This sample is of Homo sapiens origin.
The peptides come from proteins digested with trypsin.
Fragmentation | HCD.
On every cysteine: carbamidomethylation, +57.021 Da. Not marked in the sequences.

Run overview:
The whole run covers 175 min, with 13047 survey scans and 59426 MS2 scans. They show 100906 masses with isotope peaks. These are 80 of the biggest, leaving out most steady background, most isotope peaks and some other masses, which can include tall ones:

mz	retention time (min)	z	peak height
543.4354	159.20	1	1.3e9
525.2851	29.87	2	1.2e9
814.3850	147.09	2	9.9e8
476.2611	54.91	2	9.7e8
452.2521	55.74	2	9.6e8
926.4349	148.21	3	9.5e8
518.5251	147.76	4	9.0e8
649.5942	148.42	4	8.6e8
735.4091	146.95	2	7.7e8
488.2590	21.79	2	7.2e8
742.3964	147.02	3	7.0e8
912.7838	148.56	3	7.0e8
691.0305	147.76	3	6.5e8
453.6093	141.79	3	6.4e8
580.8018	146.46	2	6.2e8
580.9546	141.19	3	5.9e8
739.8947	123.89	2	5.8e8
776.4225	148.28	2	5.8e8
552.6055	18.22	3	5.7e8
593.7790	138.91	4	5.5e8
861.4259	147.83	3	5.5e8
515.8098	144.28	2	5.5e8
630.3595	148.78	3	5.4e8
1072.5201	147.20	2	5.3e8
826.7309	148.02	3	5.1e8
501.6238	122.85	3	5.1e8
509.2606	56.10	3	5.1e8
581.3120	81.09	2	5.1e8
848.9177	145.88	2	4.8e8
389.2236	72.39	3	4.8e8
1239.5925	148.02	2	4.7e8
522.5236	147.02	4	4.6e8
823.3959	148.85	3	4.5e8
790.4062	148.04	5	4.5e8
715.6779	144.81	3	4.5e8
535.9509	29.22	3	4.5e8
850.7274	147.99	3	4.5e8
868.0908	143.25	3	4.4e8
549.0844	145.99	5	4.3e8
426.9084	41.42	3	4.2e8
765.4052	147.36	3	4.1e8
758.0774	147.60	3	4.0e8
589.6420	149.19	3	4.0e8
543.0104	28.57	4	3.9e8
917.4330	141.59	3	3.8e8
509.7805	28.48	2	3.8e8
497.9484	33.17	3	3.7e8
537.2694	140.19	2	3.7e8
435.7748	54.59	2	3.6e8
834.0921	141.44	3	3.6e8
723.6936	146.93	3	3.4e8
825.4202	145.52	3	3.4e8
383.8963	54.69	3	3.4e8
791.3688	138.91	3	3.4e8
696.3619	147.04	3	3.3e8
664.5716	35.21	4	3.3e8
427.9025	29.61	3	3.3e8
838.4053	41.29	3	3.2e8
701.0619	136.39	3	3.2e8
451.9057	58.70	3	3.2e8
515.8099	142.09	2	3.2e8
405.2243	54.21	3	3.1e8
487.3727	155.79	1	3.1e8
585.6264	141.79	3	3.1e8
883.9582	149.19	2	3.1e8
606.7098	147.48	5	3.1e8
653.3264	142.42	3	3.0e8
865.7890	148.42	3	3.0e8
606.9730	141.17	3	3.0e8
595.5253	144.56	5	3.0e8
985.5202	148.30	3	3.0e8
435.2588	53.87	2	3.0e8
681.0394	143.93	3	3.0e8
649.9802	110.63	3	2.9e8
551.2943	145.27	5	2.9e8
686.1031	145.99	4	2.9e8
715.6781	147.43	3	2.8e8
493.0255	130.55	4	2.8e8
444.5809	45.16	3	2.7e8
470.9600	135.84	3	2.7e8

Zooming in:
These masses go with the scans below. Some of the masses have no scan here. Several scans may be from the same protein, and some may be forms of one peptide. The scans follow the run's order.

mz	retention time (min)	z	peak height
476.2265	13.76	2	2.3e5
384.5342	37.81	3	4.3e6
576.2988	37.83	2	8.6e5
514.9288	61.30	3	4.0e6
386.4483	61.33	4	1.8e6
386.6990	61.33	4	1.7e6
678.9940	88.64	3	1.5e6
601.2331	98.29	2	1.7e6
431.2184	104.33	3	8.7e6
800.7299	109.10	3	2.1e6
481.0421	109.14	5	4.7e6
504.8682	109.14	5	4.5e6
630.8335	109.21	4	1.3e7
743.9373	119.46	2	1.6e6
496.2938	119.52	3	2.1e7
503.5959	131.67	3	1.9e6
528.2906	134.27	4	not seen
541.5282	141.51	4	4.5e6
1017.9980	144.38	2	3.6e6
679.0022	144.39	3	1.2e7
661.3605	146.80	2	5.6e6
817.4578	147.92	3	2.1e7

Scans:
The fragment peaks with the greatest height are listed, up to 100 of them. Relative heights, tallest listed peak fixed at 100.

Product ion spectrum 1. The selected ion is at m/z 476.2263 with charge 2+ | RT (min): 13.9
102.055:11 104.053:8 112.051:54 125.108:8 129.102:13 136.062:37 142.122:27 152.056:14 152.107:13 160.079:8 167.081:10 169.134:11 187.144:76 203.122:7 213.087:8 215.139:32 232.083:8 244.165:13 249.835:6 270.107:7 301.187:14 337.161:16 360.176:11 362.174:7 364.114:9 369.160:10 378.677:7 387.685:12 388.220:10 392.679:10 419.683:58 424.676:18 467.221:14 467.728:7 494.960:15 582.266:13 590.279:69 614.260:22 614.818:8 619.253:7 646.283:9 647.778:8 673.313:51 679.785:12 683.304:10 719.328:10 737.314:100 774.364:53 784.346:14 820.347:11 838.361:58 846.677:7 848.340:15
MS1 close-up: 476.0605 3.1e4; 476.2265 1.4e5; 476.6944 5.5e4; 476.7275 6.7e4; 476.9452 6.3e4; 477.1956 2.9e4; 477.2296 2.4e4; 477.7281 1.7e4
Top candidate: TLEEQM(+15.99)GK (prob. 0.55) / anything else (prob. 0.45)
Protein: Small subunit processome component 20 homolog (UTP20, O75691), if the peptide is right
What each peak is: Imm-E at 102.06 | Imm-M at 104.05 | y1-H2O at 129.10 | a2 at 187.14 | b2 at 215.14 | y6-CH4SO++ at 337.16 | y6++ at 369.16 | parent-H2O++ at 467.22 | y6-CH4SO at 673.31 | y6 at 737.31

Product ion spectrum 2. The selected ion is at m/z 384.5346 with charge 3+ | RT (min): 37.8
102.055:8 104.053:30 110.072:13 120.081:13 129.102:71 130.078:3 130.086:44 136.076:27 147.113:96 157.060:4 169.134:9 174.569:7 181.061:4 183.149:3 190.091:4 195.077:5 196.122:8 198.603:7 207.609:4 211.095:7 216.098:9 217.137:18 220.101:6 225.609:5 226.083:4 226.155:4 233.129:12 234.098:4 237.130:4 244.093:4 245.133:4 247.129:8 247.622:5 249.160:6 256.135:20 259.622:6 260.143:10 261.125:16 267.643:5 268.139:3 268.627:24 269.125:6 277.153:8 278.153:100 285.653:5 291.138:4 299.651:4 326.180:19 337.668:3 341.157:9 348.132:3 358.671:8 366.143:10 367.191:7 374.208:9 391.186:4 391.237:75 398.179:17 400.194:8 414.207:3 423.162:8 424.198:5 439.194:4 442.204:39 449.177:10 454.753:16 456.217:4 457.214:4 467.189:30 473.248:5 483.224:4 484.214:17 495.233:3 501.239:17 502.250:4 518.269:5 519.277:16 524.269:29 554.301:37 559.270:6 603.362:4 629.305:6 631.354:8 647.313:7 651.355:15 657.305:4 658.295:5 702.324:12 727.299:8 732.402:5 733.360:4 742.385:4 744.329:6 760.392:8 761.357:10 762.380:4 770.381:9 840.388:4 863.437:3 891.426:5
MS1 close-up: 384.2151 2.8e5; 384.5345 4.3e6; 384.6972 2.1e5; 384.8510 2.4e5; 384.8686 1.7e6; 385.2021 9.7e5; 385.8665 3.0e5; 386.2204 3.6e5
Top candidate: NERTPYIMK (prob. 0.99)
Protein: Ras-specific guanine nucleotide-releasing factor 2 (RASGRF2, O14827) (or a close relative)
What each peak is: Imm-E at 102.06 | Imm-M at 104.05 | y1-H2O at 129.10 | y1-NH3 at 130.09 | Imm-Y at 136.08 | y1 at 147.11 | y3++ at 196.12 | a2 at 216.10 | int(IM-CO) at 217.14 | b2-H2O at 226.08 | b2 at 244.09 | int(IM) at 245.13 | int(YI-CO) at 249.16 | y2-H2O at 260.14 | y2-NH3 at 261.13 | int(YI) at 277.15 | y2 at 278.15 | b5-NH3++ at 291.14 | b5++ at 299.65 | y5++ at 326.18 | y3-NH3 at 374.21 | y3 at 391.24 | b3 at 400.19 | y7++ at 454.75 | a4 at 473.25 | b4-NH3 at 484.21 | b4 at 501.24 | int(RTPY) at 518.27 | y8++ at 519.28 | y4 at 554.30 | y5 at 651.36 | a6 at 733.36 | b6-NH3 at 744.33 | b6 at 761.36

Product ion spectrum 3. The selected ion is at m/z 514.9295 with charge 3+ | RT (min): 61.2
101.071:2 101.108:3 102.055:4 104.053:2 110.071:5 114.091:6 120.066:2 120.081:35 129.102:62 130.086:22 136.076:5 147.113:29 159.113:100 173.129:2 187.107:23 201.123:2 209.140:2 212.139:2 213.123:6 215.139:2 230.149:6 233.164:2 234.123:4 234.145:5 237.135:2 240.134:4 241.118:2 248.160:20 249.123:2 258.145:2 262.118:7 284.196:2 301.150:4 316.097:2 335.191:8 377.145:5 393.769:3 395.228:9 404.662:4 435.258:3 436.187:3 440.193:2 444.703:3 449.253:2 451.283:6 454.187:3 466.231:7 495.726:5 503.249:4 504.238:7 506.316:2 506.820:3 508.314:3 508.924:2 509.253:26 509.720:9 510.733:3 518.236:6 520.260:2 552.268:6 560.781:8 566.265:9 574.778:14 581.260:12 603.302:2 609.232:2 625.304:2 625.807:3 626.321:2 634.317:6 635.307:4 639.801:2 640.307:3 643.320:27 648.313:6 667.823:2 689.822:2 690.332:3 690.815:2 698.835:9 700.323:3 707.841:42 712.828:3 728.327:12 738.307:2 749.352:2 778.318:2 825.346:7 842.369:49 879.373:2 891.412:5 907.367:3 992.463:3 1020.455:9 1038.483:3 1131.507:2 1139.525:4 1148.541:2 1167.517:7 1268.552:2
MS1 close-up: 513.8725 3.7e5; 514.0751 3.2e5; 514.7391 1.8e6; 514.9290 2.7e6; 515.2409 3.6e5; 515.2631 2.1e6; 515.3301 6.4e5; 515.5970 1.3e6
Top candidate: KEGERQCFLFTK (prob. 0.99)
Protein: Ras-specific guanine nucleotide-releasing factor 2 (RASGRF2, O14827)
What each peak is: Imm-Q at 101.07 | a1 at 101.11 | Imm-E at 102.06 | Imm-F at 120.08 | y1-H2O at 129.10 | y1-NH3 at 130.09 | y1 at 147.11 | a2 at 230.15 | b2-H2O at 240.13 | b2-NH3 at 241.12 | y2 at 248.16 | b2 at 258.15 | y3 at 395.23 | b7-NH3++ at 436.19 | b7++ at 444.70 | y4 at 508.31 | parent-H2O+++ at 508.92 | parent-NH3+++ at 509.25 | b8-NH3++ at 509.72 | b8++ at 518.24 | b9-NH3++ at 566.27 | b9++ at 574.78 | y10-H2O++ at 634.32 | b10-NH3++ at 639.80 | b10-NH3++ iso1 at 640.31 | y10++ at 643.32 | b10++ at 648.31 | b11++ at 698.84 | y11++ at 707.84 | b9 at 1148.54
Likely co-fragmented peptide: SVNFDMTSK (2+), giving b2 at 187.11 | y2 at 234.15 | b3 at 301.15 | y3 at 335.19 | y4 at 466.23 | y5 at 581.26 | y6 at 728.33 | y7 at 842.37

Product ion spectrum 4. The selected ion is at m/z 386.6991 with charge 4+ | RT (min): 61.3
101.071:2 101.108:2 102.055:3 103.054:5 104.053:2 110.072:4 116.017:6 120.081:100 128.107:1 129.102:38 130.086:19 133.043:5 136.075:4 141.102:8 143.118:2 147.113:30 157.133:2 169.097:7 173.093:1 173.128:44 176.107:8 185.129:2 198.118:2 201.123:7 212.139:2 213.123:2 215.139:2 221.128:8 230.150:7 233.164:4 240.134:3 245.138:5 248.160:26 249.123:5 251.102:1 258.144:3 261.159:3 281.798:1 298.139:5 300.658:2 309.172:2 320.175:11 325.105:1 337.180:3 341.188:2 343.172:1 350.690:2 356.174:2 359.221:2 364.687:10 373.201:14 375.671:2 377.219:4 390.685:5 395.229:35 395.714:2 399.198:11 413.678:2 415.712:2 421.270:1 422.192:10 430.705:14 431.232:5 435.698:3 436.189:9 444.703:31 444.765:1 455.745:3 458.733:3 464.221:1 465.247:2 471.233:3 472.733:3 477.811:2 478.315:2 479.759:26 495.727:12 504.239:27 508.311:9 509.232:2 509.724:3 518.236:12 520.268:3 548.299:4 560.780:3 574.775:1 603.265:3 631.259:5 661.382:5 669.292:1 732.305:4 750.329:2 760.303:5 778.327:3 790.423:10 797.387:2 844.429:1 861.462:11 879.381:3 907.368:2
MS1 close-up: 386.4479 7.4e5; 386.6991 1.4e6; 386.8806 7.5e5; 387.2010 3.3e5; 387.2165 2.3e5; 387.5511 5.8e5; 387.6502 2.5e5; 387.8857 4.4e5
Top candidate: KEGERQCFLFTK isolated at M+1 (prob. 0.99)
Protein: Ras-specific guanine nucleotide-releasing factor 2 (RASGRF2, O14827)
What each peak is: Imm-Q at 101.07 | a1 at 101.11 | Imm-E at 102.06 | Imm-F at 120.08 | y1-H2O at 129.10 | y1-NH3 at 130.09 | Imm-C(cam) at 133.04 | y1 at 147.11 | y3++ at 198.12 | int(FT-CO) at 221.13 | a2 at 230.15 | int(FL-CO) at 233.16 | b2-H2O at 240.13 | y2 at 248.16 | int(FT) at 249.12 | b2 at 258.14 | int(FL) at 261.16 | b3-NH3 at 298.14 | b5++ at 300.66 | int(GER) at 343.17 | b6-NH3++ at 356.17 | b6++ at 364.69 | y3-H2O at 377.22 | y3 at 395.23 | b7-H2O++ at 435.70 | b7-NH3++ at 436.19 | b7++ at 444.70 | int(GERQ) at 471.23 | y4 at 508.31 | b8-H2O++ at 509.23 | b8-NH3++ at 509.72 | b8++ at 518.24 | b9++ at 574.78

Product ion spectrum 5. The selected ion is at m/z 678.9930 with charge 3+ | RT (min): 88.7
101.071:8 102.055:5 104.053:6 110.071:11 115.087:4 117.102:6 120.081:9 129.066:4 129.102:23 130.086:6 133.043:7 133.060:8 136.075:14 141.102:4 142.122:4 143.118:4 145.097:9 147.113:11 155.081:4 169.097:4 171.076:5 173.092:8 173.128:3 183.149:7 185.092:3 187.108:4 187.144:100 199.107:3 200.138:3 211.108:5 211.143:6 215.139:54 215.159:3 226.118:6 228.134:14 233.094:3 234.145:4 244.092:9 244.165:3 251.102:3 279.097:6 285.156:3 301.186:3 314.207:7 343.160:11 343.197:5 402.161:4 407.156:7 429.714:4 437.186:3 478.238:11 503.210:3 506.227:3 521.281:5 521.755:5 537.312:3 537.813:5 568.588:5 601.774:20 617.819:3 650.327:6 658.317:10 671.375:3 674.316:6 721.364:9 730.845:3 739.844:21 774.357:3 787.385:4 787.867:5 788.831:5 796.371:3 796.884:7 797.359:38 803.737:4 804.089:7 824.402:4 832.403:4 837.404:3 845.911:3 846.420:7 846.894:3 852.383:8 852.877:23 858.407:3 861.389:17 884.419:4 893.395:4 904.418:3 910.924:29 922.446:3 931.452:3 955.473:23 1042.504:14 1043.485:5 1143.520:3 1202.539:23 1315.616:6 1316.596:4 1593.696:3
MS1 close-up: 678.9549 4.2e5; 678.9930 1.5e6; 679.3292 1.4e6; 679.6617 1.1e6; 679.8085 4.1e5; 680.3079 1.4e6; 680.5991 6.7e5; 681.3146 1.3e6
Top candidate: TIVQDYICSPHAESMRK (prob. 0.99)
Protein: Ras-specific guanine nucleotide-releasing factor 2 (RASGRF2, O14827)
What each peak is: Imm-Q at 101.07 | Imm-E at 102.06 | Imm-M at 104.05 | Imm-H at 110.07 | y1-H2O at 129.10 | y1-NH3 at 130.09 | Imm-C(cam) at 133.04 | Imm-Y at 136.08 | y1 at 147.11 | int(SP) at 185.09 | a2 at 187.14 | int(VQ-CO) at 200.14 | b2 at 215.14 | int(VQ) at 228.13 | int(QD) at 244.09 | int(DY-CO) at 251.10 | int(DY) at 279.10 | b3 at 314.21 | int(VQD) at 343.16 | int(QDY) at 407.16 | y7++ at 429.71 | int(YIC) at 437.19 | y8++ at 478.24 | y4 at 521.28 | y9++ at 521.76 | y10++ at 601.77 | y5 at 650.33 | y11++ at 658.32 | y6 at 721.36 | y12-H2O++ at 730.85 | y12++ at 739.84 | y13++ at 797.36 | y14-H2O++ at 852.38 | y14-NH3++ at 852.88 | y14++ at 861.39 | y15++ at 910.92 | y8 at 955.47 | y9 at 1042.50 | y10 at 1202.54 | y11 at 1315.62 | y13 at 1593.70

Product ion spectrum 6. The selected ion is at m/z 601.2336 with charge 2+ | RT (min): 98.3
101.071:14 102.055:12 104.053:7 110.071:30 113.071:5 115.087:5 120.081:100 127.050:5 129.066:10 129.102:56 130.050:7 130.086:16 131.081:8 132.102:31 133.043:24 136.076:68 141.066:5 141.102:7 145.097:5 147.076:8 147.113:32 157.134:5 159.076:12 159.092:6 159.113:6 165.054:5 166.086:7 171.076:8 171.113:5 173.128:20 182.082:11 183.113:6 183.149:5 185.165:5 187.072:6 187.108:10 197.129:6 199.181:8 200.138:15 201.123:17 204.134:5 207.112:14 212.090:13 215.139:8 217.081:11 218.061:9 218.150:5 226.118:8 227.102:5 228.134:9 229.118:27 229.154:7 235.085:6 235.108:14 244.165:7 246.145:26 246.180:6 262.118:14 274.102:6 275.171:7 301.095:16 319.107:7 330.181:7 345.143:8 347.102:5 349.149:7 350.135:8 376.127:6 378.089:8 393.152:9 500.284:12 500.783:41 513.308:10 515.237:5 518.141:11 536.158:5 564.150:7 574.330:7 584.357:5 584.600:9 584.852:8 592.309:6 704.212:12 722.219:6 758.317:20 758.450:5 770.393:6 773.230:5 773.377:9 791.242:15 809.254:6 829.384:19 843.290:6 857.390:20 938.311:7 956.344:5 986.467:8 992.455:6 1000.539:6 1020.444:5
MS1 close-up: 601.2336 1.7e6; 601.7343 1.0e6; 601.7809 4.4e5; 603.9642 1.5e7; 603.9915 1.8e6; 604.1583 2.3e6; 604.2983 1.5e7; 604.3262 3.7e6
Top candidate: GTCGCGESFNI (prob. 0.99)
Protein: Iron-sulfur cluster assembly 1 homolog, mitochondrial (ISCA1, Q9BUE6)
What each peak is: Imm-E at 102.06 | Imm-F at 120.08 | a2 at 131.08 | y1 at 132.10 | Imm-C(cam) at 133.04 | b2-H2O at 141.07 | b2 at 159.08 | y2-H2O at 228.13 | y2-NH3 at 229.12 | y2 at 246.15 | int(GES) at 274.10 | b3-H2O at 301.10 | b3 at 319.11 | int(CGE) at 347.10 | int(SFN) at 349.15 | b4 at 376.13 | int(CGC) at 378.09 | b5 at 536.16 | b7-H2O at 704.21 | b7 at 722.22 | b8-H2O at 791.24 | b8 at 809.25 | b9-H2O at 938.31

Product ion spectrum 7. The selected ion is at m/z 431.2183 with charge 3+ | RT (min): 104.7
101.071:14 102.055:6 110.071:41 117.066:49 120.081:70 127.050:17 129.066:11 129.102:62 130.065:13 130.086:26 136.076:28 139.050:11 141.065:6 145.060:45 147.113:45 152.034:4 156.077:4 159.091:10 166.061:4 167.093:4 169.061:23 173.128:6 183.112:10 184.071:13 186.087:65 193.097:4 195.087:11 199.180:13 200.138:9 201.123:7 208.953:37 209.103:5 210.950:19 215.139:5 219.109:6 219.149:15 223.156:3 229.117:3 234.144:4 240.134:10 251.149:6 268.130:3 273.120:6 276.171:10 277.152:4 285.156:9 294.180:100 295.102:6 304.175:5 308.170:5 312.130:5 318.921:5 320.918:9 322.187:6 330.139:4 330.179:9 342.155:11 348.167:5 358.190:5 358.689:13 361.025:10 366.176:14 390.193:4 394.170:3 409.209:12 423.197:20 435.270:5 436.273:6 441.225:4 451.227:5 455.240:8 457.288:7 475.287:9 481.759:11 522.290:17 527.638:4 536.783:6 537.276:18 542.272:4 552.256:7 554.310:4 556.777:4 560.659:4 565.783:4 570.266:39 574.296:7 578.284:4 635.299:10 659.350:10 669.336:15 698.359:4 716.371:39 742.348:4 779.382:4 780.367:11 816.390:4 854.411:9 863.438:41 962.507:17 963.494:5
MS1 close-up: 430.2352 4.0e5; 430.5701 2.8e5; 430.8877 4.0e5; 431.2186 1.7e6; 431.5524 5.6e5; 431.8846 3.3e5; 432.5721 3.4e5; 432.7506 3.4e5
Top candidate: GSGQVFGHLDFK (prob. 0.99)
Protein: Ras-specific guanine nucleotide-releasing factor 2 (RASGRF2, O14827)
What each peak is: Imm-Q at 101.07 | Imm-H at 110.07 | a2 at 117.07 | Imm-F at 120.08 | b2-H2O at 127.05 | y1-H2O at 129.10 | y1-NH3 at 130.09 | b2 at 145.06 | y1 at 147.11 | int(GH-CO) at 167.09 | b3-H2O at 184.07 | int(GQ) at 186.09 | int(GH) at 195.09 | int(LD-CO) at 201.12 | int(HL-CO) at 223.16 | int(LD) at 229.12 | int(HL) at 251.15 | int(SGQ) at 273.12 | y2-H2O at 276.17 | y2-NH3 at 277.15 | int(GQV) at 285.16 | y2 at 294.18 | int(GHL) at 308.17 | b4-H2O at 312.13 | b4 at 330.14 | y5++ at 330.18 | int(FGH) at 342.16 | y6++ at 358.69 | int(HLD) at 366.18 | y3 at 409.21 | int(GHLD) at 423.20 | int(VFGH) at 441.23 | int(FGHL) at 455.24 | y8++ at 481.76 | y4 at 522.29 | y9-H2O++ at 536.78 | y9-NH3++ at 537.28 | y10-NH3++ at 565.78 | y10++ at 574.30 | y5 at 659.35 | y6-H2O at 698.36 | y6 at 716.37 | y7 at 863.44 | y8 at 962.51

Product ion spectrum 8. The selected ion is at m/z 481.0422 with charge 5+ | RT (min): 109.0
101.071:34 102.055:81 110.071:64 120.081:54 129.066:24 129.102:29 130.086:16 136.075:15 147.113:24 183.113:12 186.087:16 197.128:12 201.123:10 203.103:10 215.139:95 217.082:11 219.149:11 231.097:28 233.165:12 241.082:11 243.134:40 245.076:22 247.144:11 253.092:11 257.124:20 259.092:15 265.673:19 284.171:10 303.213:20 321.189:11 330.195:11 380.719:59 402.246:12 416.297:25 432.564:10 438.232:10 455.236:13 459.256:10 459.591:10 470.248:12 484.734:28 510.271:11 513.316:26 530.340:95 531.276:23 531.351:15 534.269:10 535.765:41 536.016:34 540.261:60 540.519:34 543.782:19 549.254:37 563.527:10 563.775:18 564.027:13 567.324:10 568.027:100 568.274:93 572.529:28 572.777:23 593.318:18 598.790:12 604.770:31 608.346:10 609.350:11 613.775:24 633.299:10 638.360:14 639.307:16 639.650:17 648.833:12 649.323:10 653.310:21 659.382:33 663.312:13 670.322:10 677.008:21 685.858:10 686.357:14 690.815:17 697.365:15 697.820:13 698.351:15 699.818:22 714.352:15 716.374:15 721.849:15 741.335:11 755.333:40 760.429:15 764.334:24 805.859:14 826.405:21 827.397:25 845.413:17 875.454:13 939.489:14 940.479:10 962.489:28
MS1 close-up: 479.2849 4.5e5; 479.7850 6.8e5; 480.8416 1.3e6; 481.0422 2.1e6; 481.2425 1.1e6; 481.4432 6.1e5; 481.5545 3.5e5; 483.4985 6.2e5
Top candidate: LEELSRVMHDEVSDTENIRK isolated at M+1 (prob. 0.99)
Protein: Ras-specific guanine nucleotide-releasing factor 2 (RASGRF2, O14827)
What each peak is: Imm-E at 102.06 | Imm-H at 110.07 | y1-H2O at 129.10 | y1-NH3 at 130.09 | y1 at 147.11 | a2 at 215.14 | b2 at 243.13 | y4++ at 265.67 | y2 at 303.21 | y5-H2O++ at 321.19 | y5++ at 330.20 | y6++ at 380.72 | y3 at 416.30 | y7++ at 438.23 | y4-NH3 at 513.32 | y4 at 530.34 | y9++ at 531.28 | y16+++ at 639.31 | y11++ at 653.31 | y5 at 659.38 | b11++ at 670.32 | y17+++ at 677.01 | y12++ at 721.85 | y6 at 760.43 | y7 at 875.45 | y8 at 962.49

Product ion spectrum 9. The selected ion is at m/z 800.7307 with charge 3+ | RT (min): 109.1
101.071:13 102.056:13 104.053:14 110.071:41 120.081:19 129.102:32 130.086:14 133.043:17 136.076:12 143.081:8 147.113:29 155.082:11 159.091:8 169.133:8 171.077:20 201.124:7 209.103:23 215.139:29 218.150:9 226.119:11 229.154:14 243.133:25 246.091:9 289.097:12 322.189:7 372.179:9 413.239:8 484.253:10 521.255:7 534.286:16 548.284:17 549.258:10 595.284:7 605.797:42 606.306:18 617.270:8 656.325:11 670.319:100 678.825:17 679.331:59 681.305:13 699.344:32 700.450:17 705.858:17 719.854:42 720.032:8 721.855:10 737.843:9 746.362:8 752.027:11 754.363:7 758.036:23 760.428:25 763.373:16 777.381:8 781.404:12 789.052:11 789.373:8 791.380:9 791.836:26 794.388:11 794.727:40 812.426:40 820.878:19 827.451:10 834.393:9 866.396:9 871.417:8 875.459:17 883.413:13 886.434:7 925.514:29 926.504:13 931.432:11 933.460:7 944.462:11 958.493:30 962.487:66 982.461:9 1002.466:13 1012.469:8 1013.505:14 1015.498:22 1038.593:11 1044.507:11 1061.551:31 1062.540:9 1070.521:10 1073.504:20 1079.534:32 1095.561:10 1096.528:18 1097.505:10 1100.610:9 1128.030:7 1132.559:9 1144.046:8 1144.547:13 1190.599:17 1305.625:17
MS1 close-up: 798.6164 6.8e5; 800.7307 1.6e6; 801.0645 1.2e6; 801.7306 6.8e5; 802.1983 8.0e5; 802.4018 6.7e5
Top candidate: LEELSRVMHDEVSDTENIRK (prob. 0.99)
Protein: Ras-specific guanine nucleotide-releasing factor 2 (RASGRF2, O14827)
What each peak is: Imm-E at 102.06 | Imm-M at 104.05 | Imm-H at 110.07 | y1-H2O at 129.10 | y1-NH3 at 130.09 | y1 at 147.11 | int(LS) at 201.12 | a2 at 215.14 | b2 at 243.13 | b3 at 372.18 | b9++ at 548.28 | b10++ at 605.80 | b11++ at 670.32 | b12++ at 719.85 | y12++ at 721.86 | b13-H2O++ at 754.36 | y6 at 760.43 | b13++ at 763.37 | parent-H2O+++ at 794.73 | b14++ at 820.88 | b7 at 827.45 | b15++ at 871.42 | y7 at 875.46 | y8-H2O at 944.46 | b8 at 958.49 | y8 at 962.49 | y9 at 1061.55 | y18-H2O++ at 1070.52 | y18++ at 1079.53 | b9 at 1095.56 | y19++ at 1144.05 | y19++ iso1 at 1144.55 | y10 at 1190.60 | y11 at 1305.63

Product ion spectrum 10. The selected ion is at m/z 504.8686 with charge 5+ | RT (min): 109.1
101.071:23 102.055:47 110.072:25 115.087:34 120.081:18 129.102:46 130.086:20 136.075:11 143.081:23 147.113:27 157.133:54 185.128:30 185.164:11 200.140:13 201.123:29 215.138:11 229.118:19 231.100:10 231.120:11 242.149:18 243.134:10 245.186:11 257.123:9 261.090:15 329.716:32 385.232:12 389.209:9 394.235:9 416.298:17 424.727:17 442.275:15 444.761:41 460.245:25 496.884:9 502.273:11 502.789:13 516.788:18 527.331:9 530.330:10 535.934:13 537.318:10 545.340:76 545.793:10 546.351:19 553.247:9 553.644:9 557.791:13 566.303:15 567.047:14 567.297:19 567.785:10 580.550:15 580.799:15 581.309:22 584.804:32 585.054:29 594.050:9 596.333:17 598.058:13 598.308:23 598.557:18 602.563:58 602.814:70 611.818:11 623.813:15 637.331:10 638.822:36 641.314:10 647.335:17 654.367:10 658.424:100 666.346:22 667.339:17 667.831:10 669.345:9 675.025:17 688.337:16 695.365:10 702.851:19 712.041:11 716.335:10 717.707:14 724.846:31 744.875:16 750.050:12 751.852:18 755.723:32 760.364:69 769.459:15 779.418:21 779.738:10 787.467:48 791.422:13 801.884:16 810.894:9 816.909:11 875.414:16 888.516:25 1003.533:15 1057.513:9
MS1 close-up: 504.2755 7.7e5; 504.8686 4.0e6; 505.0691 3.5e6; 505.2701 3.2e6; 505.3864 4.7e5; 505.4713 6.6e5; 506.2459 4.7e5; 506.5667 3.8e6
Top candidate: IAANQLRHQLEDQDTEIERLK (prob. 0.99)
Protein: Ras-specific guanine nucleotide-releasing factor 2 (RASGRF2, O14827)
What each peak is: Imm-Q at 101.07 | Imm-E at 102.06 | Imm-H at 110.07 | y1-H2O at 129.10 | y1-NH3 at 130.09 | y1 at 147.11 | a2 at 157.13 | b2 at 185.13 | y3-NH3++ at 200.14 | int(AAN) at 257.12 | y5++ at 329.72 | y6-H2O++ at 385.23 | y6++ at 394.24 | y3 at 416.30 | y7++ at 444.76 | y8++ at 502.27 | b9++ at 516.79 | y4-H2O at 527.33 | y4 at 545.34 | y9-NH3++ at 557.79 | y9++ at 566.30 | y10++ at 623.81 | y15+++ at 637.33 | y5 at 658.42 | y16+++ at 675.03 | y11++ at 688.34 | b12++ at 695.37 | y17+++ at 717.71 | y12++ at 744.88 | y18+++ at 755.72 | y6-H2O at 769.46 | y6 at 787.47 | b14++ at 816.91 | y7 at 888.52 | y8 at 1003.53

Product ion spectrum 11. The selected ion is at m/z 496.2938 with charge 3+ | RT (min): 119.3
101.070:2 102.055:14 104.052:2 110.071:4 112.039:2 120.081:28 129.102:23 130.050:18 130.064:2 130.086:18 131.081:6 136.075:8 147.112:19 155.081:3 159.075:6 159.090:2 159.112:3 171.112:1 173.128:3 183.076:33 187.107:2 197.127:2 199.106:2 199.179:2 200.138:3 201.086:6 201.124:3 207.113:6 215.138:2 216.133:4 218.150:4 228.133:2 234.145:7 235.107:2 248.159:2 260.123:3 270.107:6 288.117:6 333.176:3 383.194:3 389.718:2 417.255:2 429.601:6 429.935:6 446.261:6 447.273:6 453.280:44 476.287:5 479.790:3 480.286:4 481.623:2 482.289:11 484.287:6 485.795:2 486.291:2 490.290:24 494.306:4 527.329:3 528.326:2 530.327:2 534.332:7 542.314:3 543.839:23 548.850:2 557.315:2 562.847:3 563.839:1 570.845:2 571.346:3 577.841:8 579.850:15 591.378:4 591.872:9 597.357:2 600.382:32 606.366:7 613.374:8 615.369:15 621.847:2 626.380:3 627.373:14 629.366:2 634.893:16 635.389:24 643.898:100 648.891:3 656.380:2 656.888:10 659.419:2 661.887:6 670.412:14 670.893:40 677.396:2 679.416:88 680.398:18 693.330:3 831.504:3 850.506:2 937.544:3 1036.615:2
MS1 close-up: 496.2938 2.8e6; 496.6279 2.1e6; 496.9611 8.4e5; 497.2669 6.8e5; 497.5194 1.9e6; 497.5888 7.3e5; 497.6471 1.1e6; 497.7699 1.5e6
Top candidate: (+42.01)-SASLVRATVRAVSK (prob. 0.99)
Protein: Iron-sulfur cluster assembly 1 homolog, mitochondrial (ISCA1, Q9BUE6)
What each peak is: a1 at 102.06 | y1-H2O at 129.10 | b1 at 130.05 | y1-NH3 at 130.09 | int(AS-CO) at 131.08 | y1 at 147.11 | int(AS) at 159.08 | int(VS-CO) at 159.11 | int(AV) at 171.11 | int(SL-CO) at 173.13 | b2-H2O at 183.08 | int(VS) at 187.11 | b2 at 201.09 | int(SL) at 201.12 | y2-H2O at 216.13 | y2 at 234.15 | a3 at 260.12 | b3-H2O at 270.11 | b3 at 288.12 | b4-H2O at 383.19 | y12+++ at 429.60 | y12+++ iso1 at 429.94 | y13+++ at 453.28 | y9-NH3++ at 485.80 | parent-H2O+++ at 490.29 | y9++ at 494.31 | b10++ at 542.31 | y10++ at 543.84 | b11++ at 577.84 | y11-H2O++ at 591.38 | y11-NH3++ at 591.87 | y11++ at 600.38 | b12++ at 627.37 | y12-H2O++ at 634.89 | y12-NH3++ at 635.39 | y12++ at 643.90 | y6 at 659.42 | y13-H2O++ at 670.41 | y13++ at 679.42 | y8 at 831.50

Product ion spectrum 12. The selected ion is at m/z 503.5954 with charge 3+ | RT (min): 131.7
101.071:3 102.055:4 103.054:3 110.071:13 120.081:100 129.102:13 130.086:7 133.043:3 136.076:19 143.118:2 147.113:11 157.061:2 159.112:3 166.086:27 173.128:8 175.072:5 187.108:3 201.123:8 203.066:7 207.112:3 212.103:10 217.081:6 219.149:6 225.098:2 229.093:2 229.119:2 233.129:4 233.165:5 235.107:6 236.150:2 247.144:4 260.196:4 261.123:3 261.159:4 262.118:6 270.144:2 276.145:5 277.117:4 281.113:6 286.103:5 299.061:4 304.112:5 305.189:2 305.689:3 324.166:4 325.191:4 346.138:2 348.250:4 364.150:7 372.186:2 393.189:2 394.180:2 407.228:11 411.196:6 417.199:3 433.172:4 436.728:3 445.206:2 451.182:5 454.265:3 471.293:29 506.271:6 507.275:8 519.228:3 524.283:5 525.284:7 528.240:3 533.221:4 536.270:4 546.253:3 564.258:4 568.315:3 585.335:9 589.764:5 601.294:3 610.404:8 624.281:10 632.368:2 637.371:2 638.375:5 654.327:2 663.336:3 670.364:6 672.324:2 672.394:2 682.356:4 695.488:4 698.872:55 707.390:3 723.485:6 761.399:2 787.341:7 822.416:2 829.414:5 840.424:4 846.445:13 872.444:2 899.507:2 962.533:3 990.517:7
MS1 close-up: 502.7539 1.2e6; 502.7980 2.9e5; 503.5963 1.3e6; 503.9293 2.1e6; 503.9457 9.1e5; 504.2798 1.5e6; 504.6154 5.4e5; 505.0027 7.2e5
Top candidate: LSSEFVFNNPNIK (prob. 0.99)
Protein: Iron-sulfur cluster assembly 1 homolog, mitochondrial (ISCA1, Q9BUE6)
What each peak is: Imm-E at 102.06 | Imm-F at 120.08 | y1-H2O at 129.10 | y1-NH3 at 130.09 | y1 at 147.11 | a2 at 173.13 | b2 at 201.12 | y4++ at 236.15 | y2 at 260.20 | b3-H2O at 270.14 | int(SSE-H2O) at 286.10 | int(SSE) at 304.11 | int(SEF-H2O) at 346.14 | int(SEF) at 364.15 | b4 at 417.20 | int(SSEF) at 451.18 | y4-NH3 at 454.27 | y4 at 471.29 | b5-H2O at 546.25 | y5 at 585.34 | b6 at 663.34 | y6-NH3 at 682.36 | y7-NH3 at 829.41 | y7 at 846.45
Likely co-fragmented peptide: IGLRLGLYGCPYK (3+), giving y3 at 407.23 | b6 at 610.40 | y5 at 624.28 | b7 at 723.49 | y6 at 787.34

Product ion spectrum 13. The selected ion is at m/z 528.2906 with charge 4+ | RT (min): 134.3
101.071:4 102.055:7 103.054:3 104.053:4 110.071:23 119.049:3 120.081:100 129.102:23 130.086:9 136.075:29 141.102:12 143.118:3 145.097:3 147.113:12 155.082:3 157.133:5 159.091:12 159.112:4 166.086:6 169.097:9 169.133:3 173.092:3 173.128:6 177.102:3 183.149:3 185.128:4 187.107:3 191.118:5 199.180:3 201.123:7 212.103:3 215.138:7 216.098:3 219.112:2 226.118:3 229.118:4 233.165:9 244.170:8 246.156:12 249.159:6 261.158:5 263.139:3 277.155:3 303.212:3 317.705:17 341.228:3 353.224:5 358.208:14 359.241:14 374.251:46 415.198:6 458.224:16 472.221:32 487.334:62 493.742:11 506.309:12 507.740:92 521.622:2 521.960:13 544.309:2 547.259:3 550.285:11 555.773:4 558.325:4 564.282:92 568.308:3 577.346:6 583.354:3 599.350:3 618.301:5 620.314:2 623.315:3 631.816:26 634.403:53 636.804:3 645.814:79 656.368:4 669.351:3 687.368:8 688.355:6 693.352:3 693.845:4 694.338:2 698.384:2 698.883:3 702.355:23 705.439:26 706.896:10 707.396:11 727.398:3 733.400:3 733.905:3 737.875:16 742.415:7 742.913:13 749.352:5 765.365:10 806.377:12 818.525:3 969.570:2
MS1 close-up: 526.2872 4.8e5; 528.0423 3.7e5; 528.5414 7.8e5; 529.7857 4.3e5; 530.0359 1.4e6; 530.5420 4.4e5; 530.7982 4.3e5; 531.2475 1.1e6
Top candidate: SVRYNEGHALYLAFLARK isolated at M+2 (prob. 0.99)
Protein: Ras-specific guanine nucleotide-releasing factor 2 (RASGRF2, O14827)
What each peak is: Imm-E at 102.06 | Imm-H at 110.07 | Imm-F at 120.08 | y1-H2O at 129.10 | y1-NH3 at 130.09 | Imm-Y at 136.08 | y1 at 147.11 | int(AL-CO) at 157.13 | a2 at 159.11 | b2-H2O at 169.10 | int(AL) at 185.13 | b2 at 187.11 | int(AF-CO) at 191.12 | int(AF) at 219.11 | int(FL-CO) at 233.17 | y4++ at 244.17 | int(LY-CO) at 249.16 | int(FL) at 261.16 | int(LY) at 277.16 | y2 at 303.21 | y5++ at 317.71 | int(LAR) at 341.23 | y6++ at 353.22 | y3 at 374.25 | b8++ at 472.22 | y4 at 487.33 | b9++ at 507.74 | b10-NH3++ at 555.77 | b10++ at 564.28 | y10++ at 583.35 | b5 at 620.31 | y5 at 634.40 | b11-H2O++ at 636.80 | b11++ at 645.81 | b12-H2O++ at 693.35 | b12-NH3++ at 693.85 | b12++ at 702.36 | y6 at 705.44 | b13++ at 737.88 | b6 at 749.35 | b7 at 806.38 | y7 at 818.53

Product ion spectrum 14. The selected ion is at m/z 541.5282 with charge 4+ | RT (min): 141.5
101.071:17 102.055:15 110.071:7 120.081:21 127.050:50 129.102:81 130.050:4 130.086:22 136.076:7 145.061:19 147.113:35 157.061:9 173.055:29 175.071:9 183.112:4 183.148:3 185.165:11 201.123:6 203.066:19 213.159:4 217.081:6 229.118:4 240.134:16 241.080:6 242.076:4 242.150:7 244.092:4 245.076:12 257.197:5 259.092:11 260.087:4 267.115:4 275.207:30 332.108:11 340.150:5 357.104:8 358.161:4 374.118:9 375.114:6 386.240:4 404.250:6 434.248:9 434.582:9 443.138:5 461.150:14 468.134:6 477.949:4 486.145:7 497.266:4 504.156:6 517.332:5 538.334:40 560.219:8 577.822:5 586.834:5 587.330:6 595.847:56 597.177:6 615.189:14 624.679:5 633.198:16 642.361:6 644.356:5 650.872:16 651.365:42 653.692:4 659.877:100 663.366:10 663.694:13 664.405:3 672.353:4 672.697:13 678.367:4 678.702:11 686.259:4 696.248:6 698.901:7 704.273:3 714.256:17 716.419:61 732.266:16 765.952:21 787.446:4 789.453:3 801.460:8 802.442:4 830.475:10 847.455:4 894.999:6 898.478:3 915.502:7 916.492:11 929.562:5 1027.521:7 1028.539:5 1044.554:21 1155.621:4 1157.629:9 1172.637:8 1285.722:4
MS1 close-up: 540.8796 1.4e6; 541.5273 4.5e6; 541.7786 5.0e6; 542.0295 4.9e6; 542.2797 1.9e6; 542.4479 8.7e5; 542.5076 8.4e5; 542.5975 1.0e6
Top candidate: GDSDEEVIQDGVRVFIEKK (prob. 0.99)
Protein: Iron-sulfur cluster assembly 1 homolog, mitochondrial (ISCA1, Q9BUE6)
What each peak is: Imm-Q at 101.07 | Imm-E at 102.06 | Imm-F at 120.08 | y1-H2O at 129.10 | y1-NH3 at 130.09 | a2 at 145.06 | y1 at 147.11 | b2 at 173.06 | int(DS-CO) at 175.07 | int(VI-CO) at 185.17 | int(EV-CO) at 201.12 | int(DS) at 203.07 | int(VI) at 213.16 | int(DE-CO) at 217.08 | int(EV) at 229.12 | int(EE-H2O) at 241.08 | b3-H2O at 242.08 | int(IQ) at 242.15 | int(QD) at 244.09 | int(DE) at 245.08 | y2-H2O at 257.20 | int(EE) at 259.09 | b3 at 260.09 | y2 at 275.21 | int(SDE) at 332.11 | int(EEV-H2O) at 340.15 | b4-H2O at 357.10 | int(EEV) at 358.16 | int(DEE) at 374.12 | b4 at 375.11 | y3-H2O at 386.24 | y3 at 404.25 | int(SDEE) at 461.15 | y12+++ at 477.95 | b5-H2O at 486.15 | b5 at 504.16 | y4 at 517.33 | y9++ at 538.33 | y10-NH3++ at 587.33 | y10++ at 595.85 | b6-H2O at 615.19 | b6 at 633.20 | y11-H2O++ at 650.87 | y11-NH3++ at 651.37 | y11++ at 659.88 | y5 at 664.41 | a7 at 704.27 | b7-H2O at 714.26 | y12++ at 716.42 | b7 at 732.27 | y13++ at 765.95 | y14++ at 830.48 | y15++ at 895.00

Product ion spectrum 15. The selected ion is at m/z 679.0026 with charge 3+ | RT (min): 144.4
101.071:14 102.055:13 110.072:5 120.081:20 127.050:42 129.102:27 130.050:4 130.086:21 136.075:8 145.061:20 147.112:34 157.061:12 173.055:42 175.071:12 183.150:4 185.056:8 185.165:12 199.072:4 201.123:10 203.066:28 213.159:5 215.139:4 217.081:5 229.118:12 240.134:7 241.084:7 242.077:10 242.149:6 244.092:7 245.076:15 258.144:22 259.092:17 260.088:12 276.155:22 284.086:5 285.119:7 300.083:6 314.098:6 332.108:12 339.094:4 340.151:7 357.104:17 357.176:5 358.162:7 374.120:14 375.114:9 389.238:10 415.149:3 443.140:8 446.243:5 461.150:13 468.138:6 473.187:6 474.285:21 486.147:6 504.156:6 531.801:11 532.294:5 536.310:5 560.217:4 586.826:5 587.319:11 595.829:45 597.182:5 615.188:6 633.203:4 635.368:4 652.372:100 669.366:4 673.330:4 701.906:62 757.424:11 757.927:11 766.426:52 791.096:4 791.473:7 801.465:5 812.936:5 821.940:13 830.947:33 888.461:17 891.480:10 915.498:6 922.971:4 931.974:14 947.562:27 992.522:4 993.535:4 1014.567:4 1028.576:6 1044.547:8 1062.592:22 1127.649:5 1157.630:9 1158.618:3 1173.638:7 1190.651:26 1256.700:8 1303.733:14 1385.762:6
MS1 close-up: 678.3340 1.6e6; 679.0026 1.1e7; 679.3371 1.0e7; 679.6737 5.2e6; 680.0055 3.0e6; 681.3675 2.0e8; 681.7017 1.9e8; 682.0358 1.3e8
Against scan 14, this peptide measures about 128.10 Da lighter. The peaks in common include that scan's b2, b3, b4, b5, b6 and y1. Shifted by that mass, divided by the ion's charge: that scan's y3 to 276.16 (y2 here), y4 to 389.24 (y3 here), y5 to 536.31 (y4 here), y9++ to 474.29 (y8++ here), y10++ to 531.80 (y9++ here).
Top candidate: GDSDEEVIQDGVRVFIEK (prob. 0.99)
Protein: Iron-sulfur cluster assembly 1 homolog, mitochondrial (ISCA1, Q9BUE6)
What each peak is: Imm-Q at 101.07 | Imm-E at 102.06 | Imm-F at 120.08 | y1-H2O at 129.10 | y1-NH3 at 130.09 | a2 at 145.06 | y1 at 147.11 | b2 at 173.06 | int(DS-CO) at 175.07 | int(DS-H2O) at 185.06 | int(VI-CO) at 185.17 | int(EV-CO) at 201.12 | int(DS) at 203.07 | int(VI) at 213.16 | int(DE-CO) at 217.08 | int(EV) at 229.12 | int(EE-H2O) at 241.08 | b3-H2O at 242.08 | int(IQ) at 242.15 | int(QD) at 244.09 | int(DE) at 245.08 | y2-H2O at 258.14 | int(EE) at 259.09 | b3 at 260.09 | y2 at 276.16 | int(SDE-H2O) at 314.10 | int(SDE) at 332.11 | int(EEV-H2O) at 340.15 | b4-H2O at 357.10 | int(IQD) at 357.18 | int(EEV) at 358.16 | int(DEE) at 374.12 | b4 at 375.11 | y3 at 389.24 | int(SDEE) at 461.15 | int(DEEV) at 473.19 | y8++ at 474.29 | b5-H2O at 486.15 | b5 at 504.16 | y9++ at 531.80 | y4 at 536.31 | y10-H2O++ at 586.83 | y10-NH3++ at 587.32 | y10++ at 595.83 | b6-H2O at 615.19 | b6 at 633.20 | y11++ at 652.37 | parent-NH3+++ at 673.33 | y12++ at 701.91 | y13-H2O++ at 757.42 | y13-H2O++ iso1 at 757.93 | y13++ at 766.43 | y6 at 791.47 | y14-H2O++ at 821.94 | y14++ at 830.95 | y15++ at 888.46 | y16-H2O++ at 922.97 | y16++ at 931.97 | y8 at 947.56 | y9 at 1062.59 | y10 at 1190.65 | y11 at 1303.73

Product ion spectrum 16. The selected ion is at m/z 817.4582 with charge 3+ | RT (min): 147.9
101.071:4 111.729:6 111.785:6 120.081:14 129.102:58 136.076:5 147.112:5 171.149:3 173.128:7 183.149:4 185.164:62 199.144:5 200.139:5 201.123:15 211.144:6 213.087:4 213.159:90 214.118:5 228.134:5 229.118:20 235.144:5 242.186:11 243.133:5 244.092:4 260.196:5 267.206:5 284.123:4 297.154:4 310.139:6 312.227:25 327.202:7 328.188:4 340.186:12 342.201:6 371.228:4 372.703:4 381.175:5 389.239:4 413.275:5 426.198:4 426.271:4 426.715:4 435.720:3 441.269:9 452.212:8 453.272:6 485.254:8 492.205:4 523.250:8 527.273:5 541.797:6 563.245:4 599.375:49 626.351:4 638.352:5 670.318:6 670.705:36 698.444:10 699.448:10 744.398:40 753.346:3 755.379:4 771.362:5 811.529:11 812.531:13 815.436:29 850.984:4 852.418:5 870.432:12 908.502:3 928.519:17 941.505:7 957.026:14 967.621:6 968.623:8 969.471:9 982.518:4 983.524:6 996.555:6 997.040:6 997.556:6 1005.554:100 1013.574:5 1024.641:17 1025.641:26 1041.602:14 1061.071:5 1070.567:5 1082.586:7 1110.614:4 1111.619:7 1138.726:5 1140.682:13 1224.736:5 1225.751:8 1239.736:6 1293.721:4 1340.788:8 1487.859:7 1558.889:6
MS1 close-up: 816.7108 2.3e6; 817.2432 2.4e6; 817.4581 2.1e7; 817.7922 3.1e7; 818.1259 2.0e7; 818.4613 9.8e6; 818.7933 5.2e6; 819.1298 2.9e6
Top candidate: IVVEPPDAAAFTVVLLAPSRQEK (prob. 0.99)
Protein: Ras-specific guanine nucleotide-releasing factor 2 (RASGRF2, O14827)
What each peak is: Imm-Q at 101.07 | Imm-F at 120.08 | y1-H2O at 129.10 | y1 at 147.11 | int(VV-CO) at 171.15 | int(TV-CO) at 173.13 | a2 at 185.16 | int(VV) at 199.14 | int(TV) at 201.12 | int(PD) at 213.09 | b2 at 213.16 | int(AAA) at 214.12 | int(VE) at 229.12 | int(PDA) at 284.12 | int(PPD) at 310.14 | b3 at 312.23 | int(VVE) at 328.19 | y6++ at 372.70 | int(PPDA) at 381.18 | a4 at 413.28 | int(PDAAA) at 426.20 | b4 at 441.27 | int(PPDAA) at 452.21 | int(PPDAAA) at 523.25 | y6 at 744.40 | y7 at 815.44 | y16++ at 850.98 | y17++ at 908.50 | y8 at 928.52 | y18++ at 957.03 | y19-H2O++ at 996.56 | y19-NH3++ at 997.04 | y19++ at 1005.55 | y9 at 1041.60 | y20-H2O++ at 1061.07 | y11 at 1239.74 | y12 at 1340.79 | y13 at 1487.86 | y14 at 1558.89
Likely co-fragmented peptide: IKPSTLQVENISIGGVLVPLELK (3+), giving b2 at 242.19 | y2 at 260.20 | y3 at 389.24 | b4 at 426.27 | y5 at 599.38 | y6 at 698.44 | y7 at 811.53 | y9 at 967.62 | y10 at 1024.64 | b10 at 1110.61

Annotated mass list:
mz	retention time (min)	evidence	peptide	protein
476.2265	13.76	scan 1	TLEEQM(+15.99)GK (uncertain)	UTP20, if the peptide is right
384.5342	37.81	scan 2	NERTPYIMK	RASGRF2 (or a close relative)
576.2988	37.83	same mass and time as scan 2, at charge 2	NERTPYIMK	RASGRF2 (or a close relative)
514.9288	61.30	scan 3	KEGERQCFLFTK	RASGRF2
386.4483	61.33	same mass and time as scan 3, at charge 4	KEGERQCFLFTK	RASGRF2
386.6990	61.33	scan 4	KEGERQCFLFTK isolated at M+1	RASGRF2
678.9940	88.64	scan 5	TIVQDYICSPHAESMRK	RASGRF2
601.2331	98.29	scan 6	GTCGCGESFNI	ISCA1
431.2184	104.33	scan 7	GSGQVFGHLDFK	RASGRF2
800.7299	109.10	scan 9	LEELSRVMHDEVSDTENIRK	RASGRF2
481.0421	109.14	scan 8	LEELSRVMHDEVSDTENIRK isolated at M+1	RASGRF2
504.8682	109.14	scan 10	IAANQLRHQLEDQDTEIERLK	RASGRF2
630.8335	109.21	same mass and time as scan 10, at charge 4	IAANQLRHQLEDQDTEIERLK	RASGRF2
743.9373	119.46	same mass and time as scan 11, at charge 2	(+42.01)-SASLVRATVRAVSK	ISCA1
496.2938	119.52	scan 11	(+42.01)-SASLVRATVRAVSK	ISCA1
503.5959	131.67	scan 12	LSSEFVFNNPNIK	ISCA1
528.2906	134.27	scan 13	SVRYNEGHALYLAFLARK isolated at M+2	RASGRF2
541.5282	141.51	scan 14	GDSDEEVIQDGVRVFIEKK	ISCA1
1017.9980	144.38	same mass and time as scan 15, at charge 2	GDSDEEVIQDGVRVFIEK	ISCA1
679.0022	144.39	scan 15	GDSDEEVIQDGVRVFIEK	ISCA1
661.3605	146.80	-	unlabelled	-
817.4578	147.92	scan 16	IVVEPPDAAAFTVVLLAPSRQEK	RASGRF2

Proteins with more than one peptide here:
- Scans 2, 3, 4, 5, 7, 8, 9, 10, 13 and 16: 8 peptides of Ras-specific guanine nucleotide-releasing factor 2 (RASGRF2, O14827). These scans cover residues 4-21, 159-179, 227-243, 419-438, 489-500, 542-576 and 1037-1045 of its 1237 residues. 1 of the peptides could also come from a close relative.
- Scans 6, 11, 12, 14 and 15: 5 peptides of Iron-sulfur cluster assembly 1 homolog, mitochondrial (ISCA1, Q9BUE6). These scans cover residues 2-15, 71-89 and 106-129 of its 129 residues.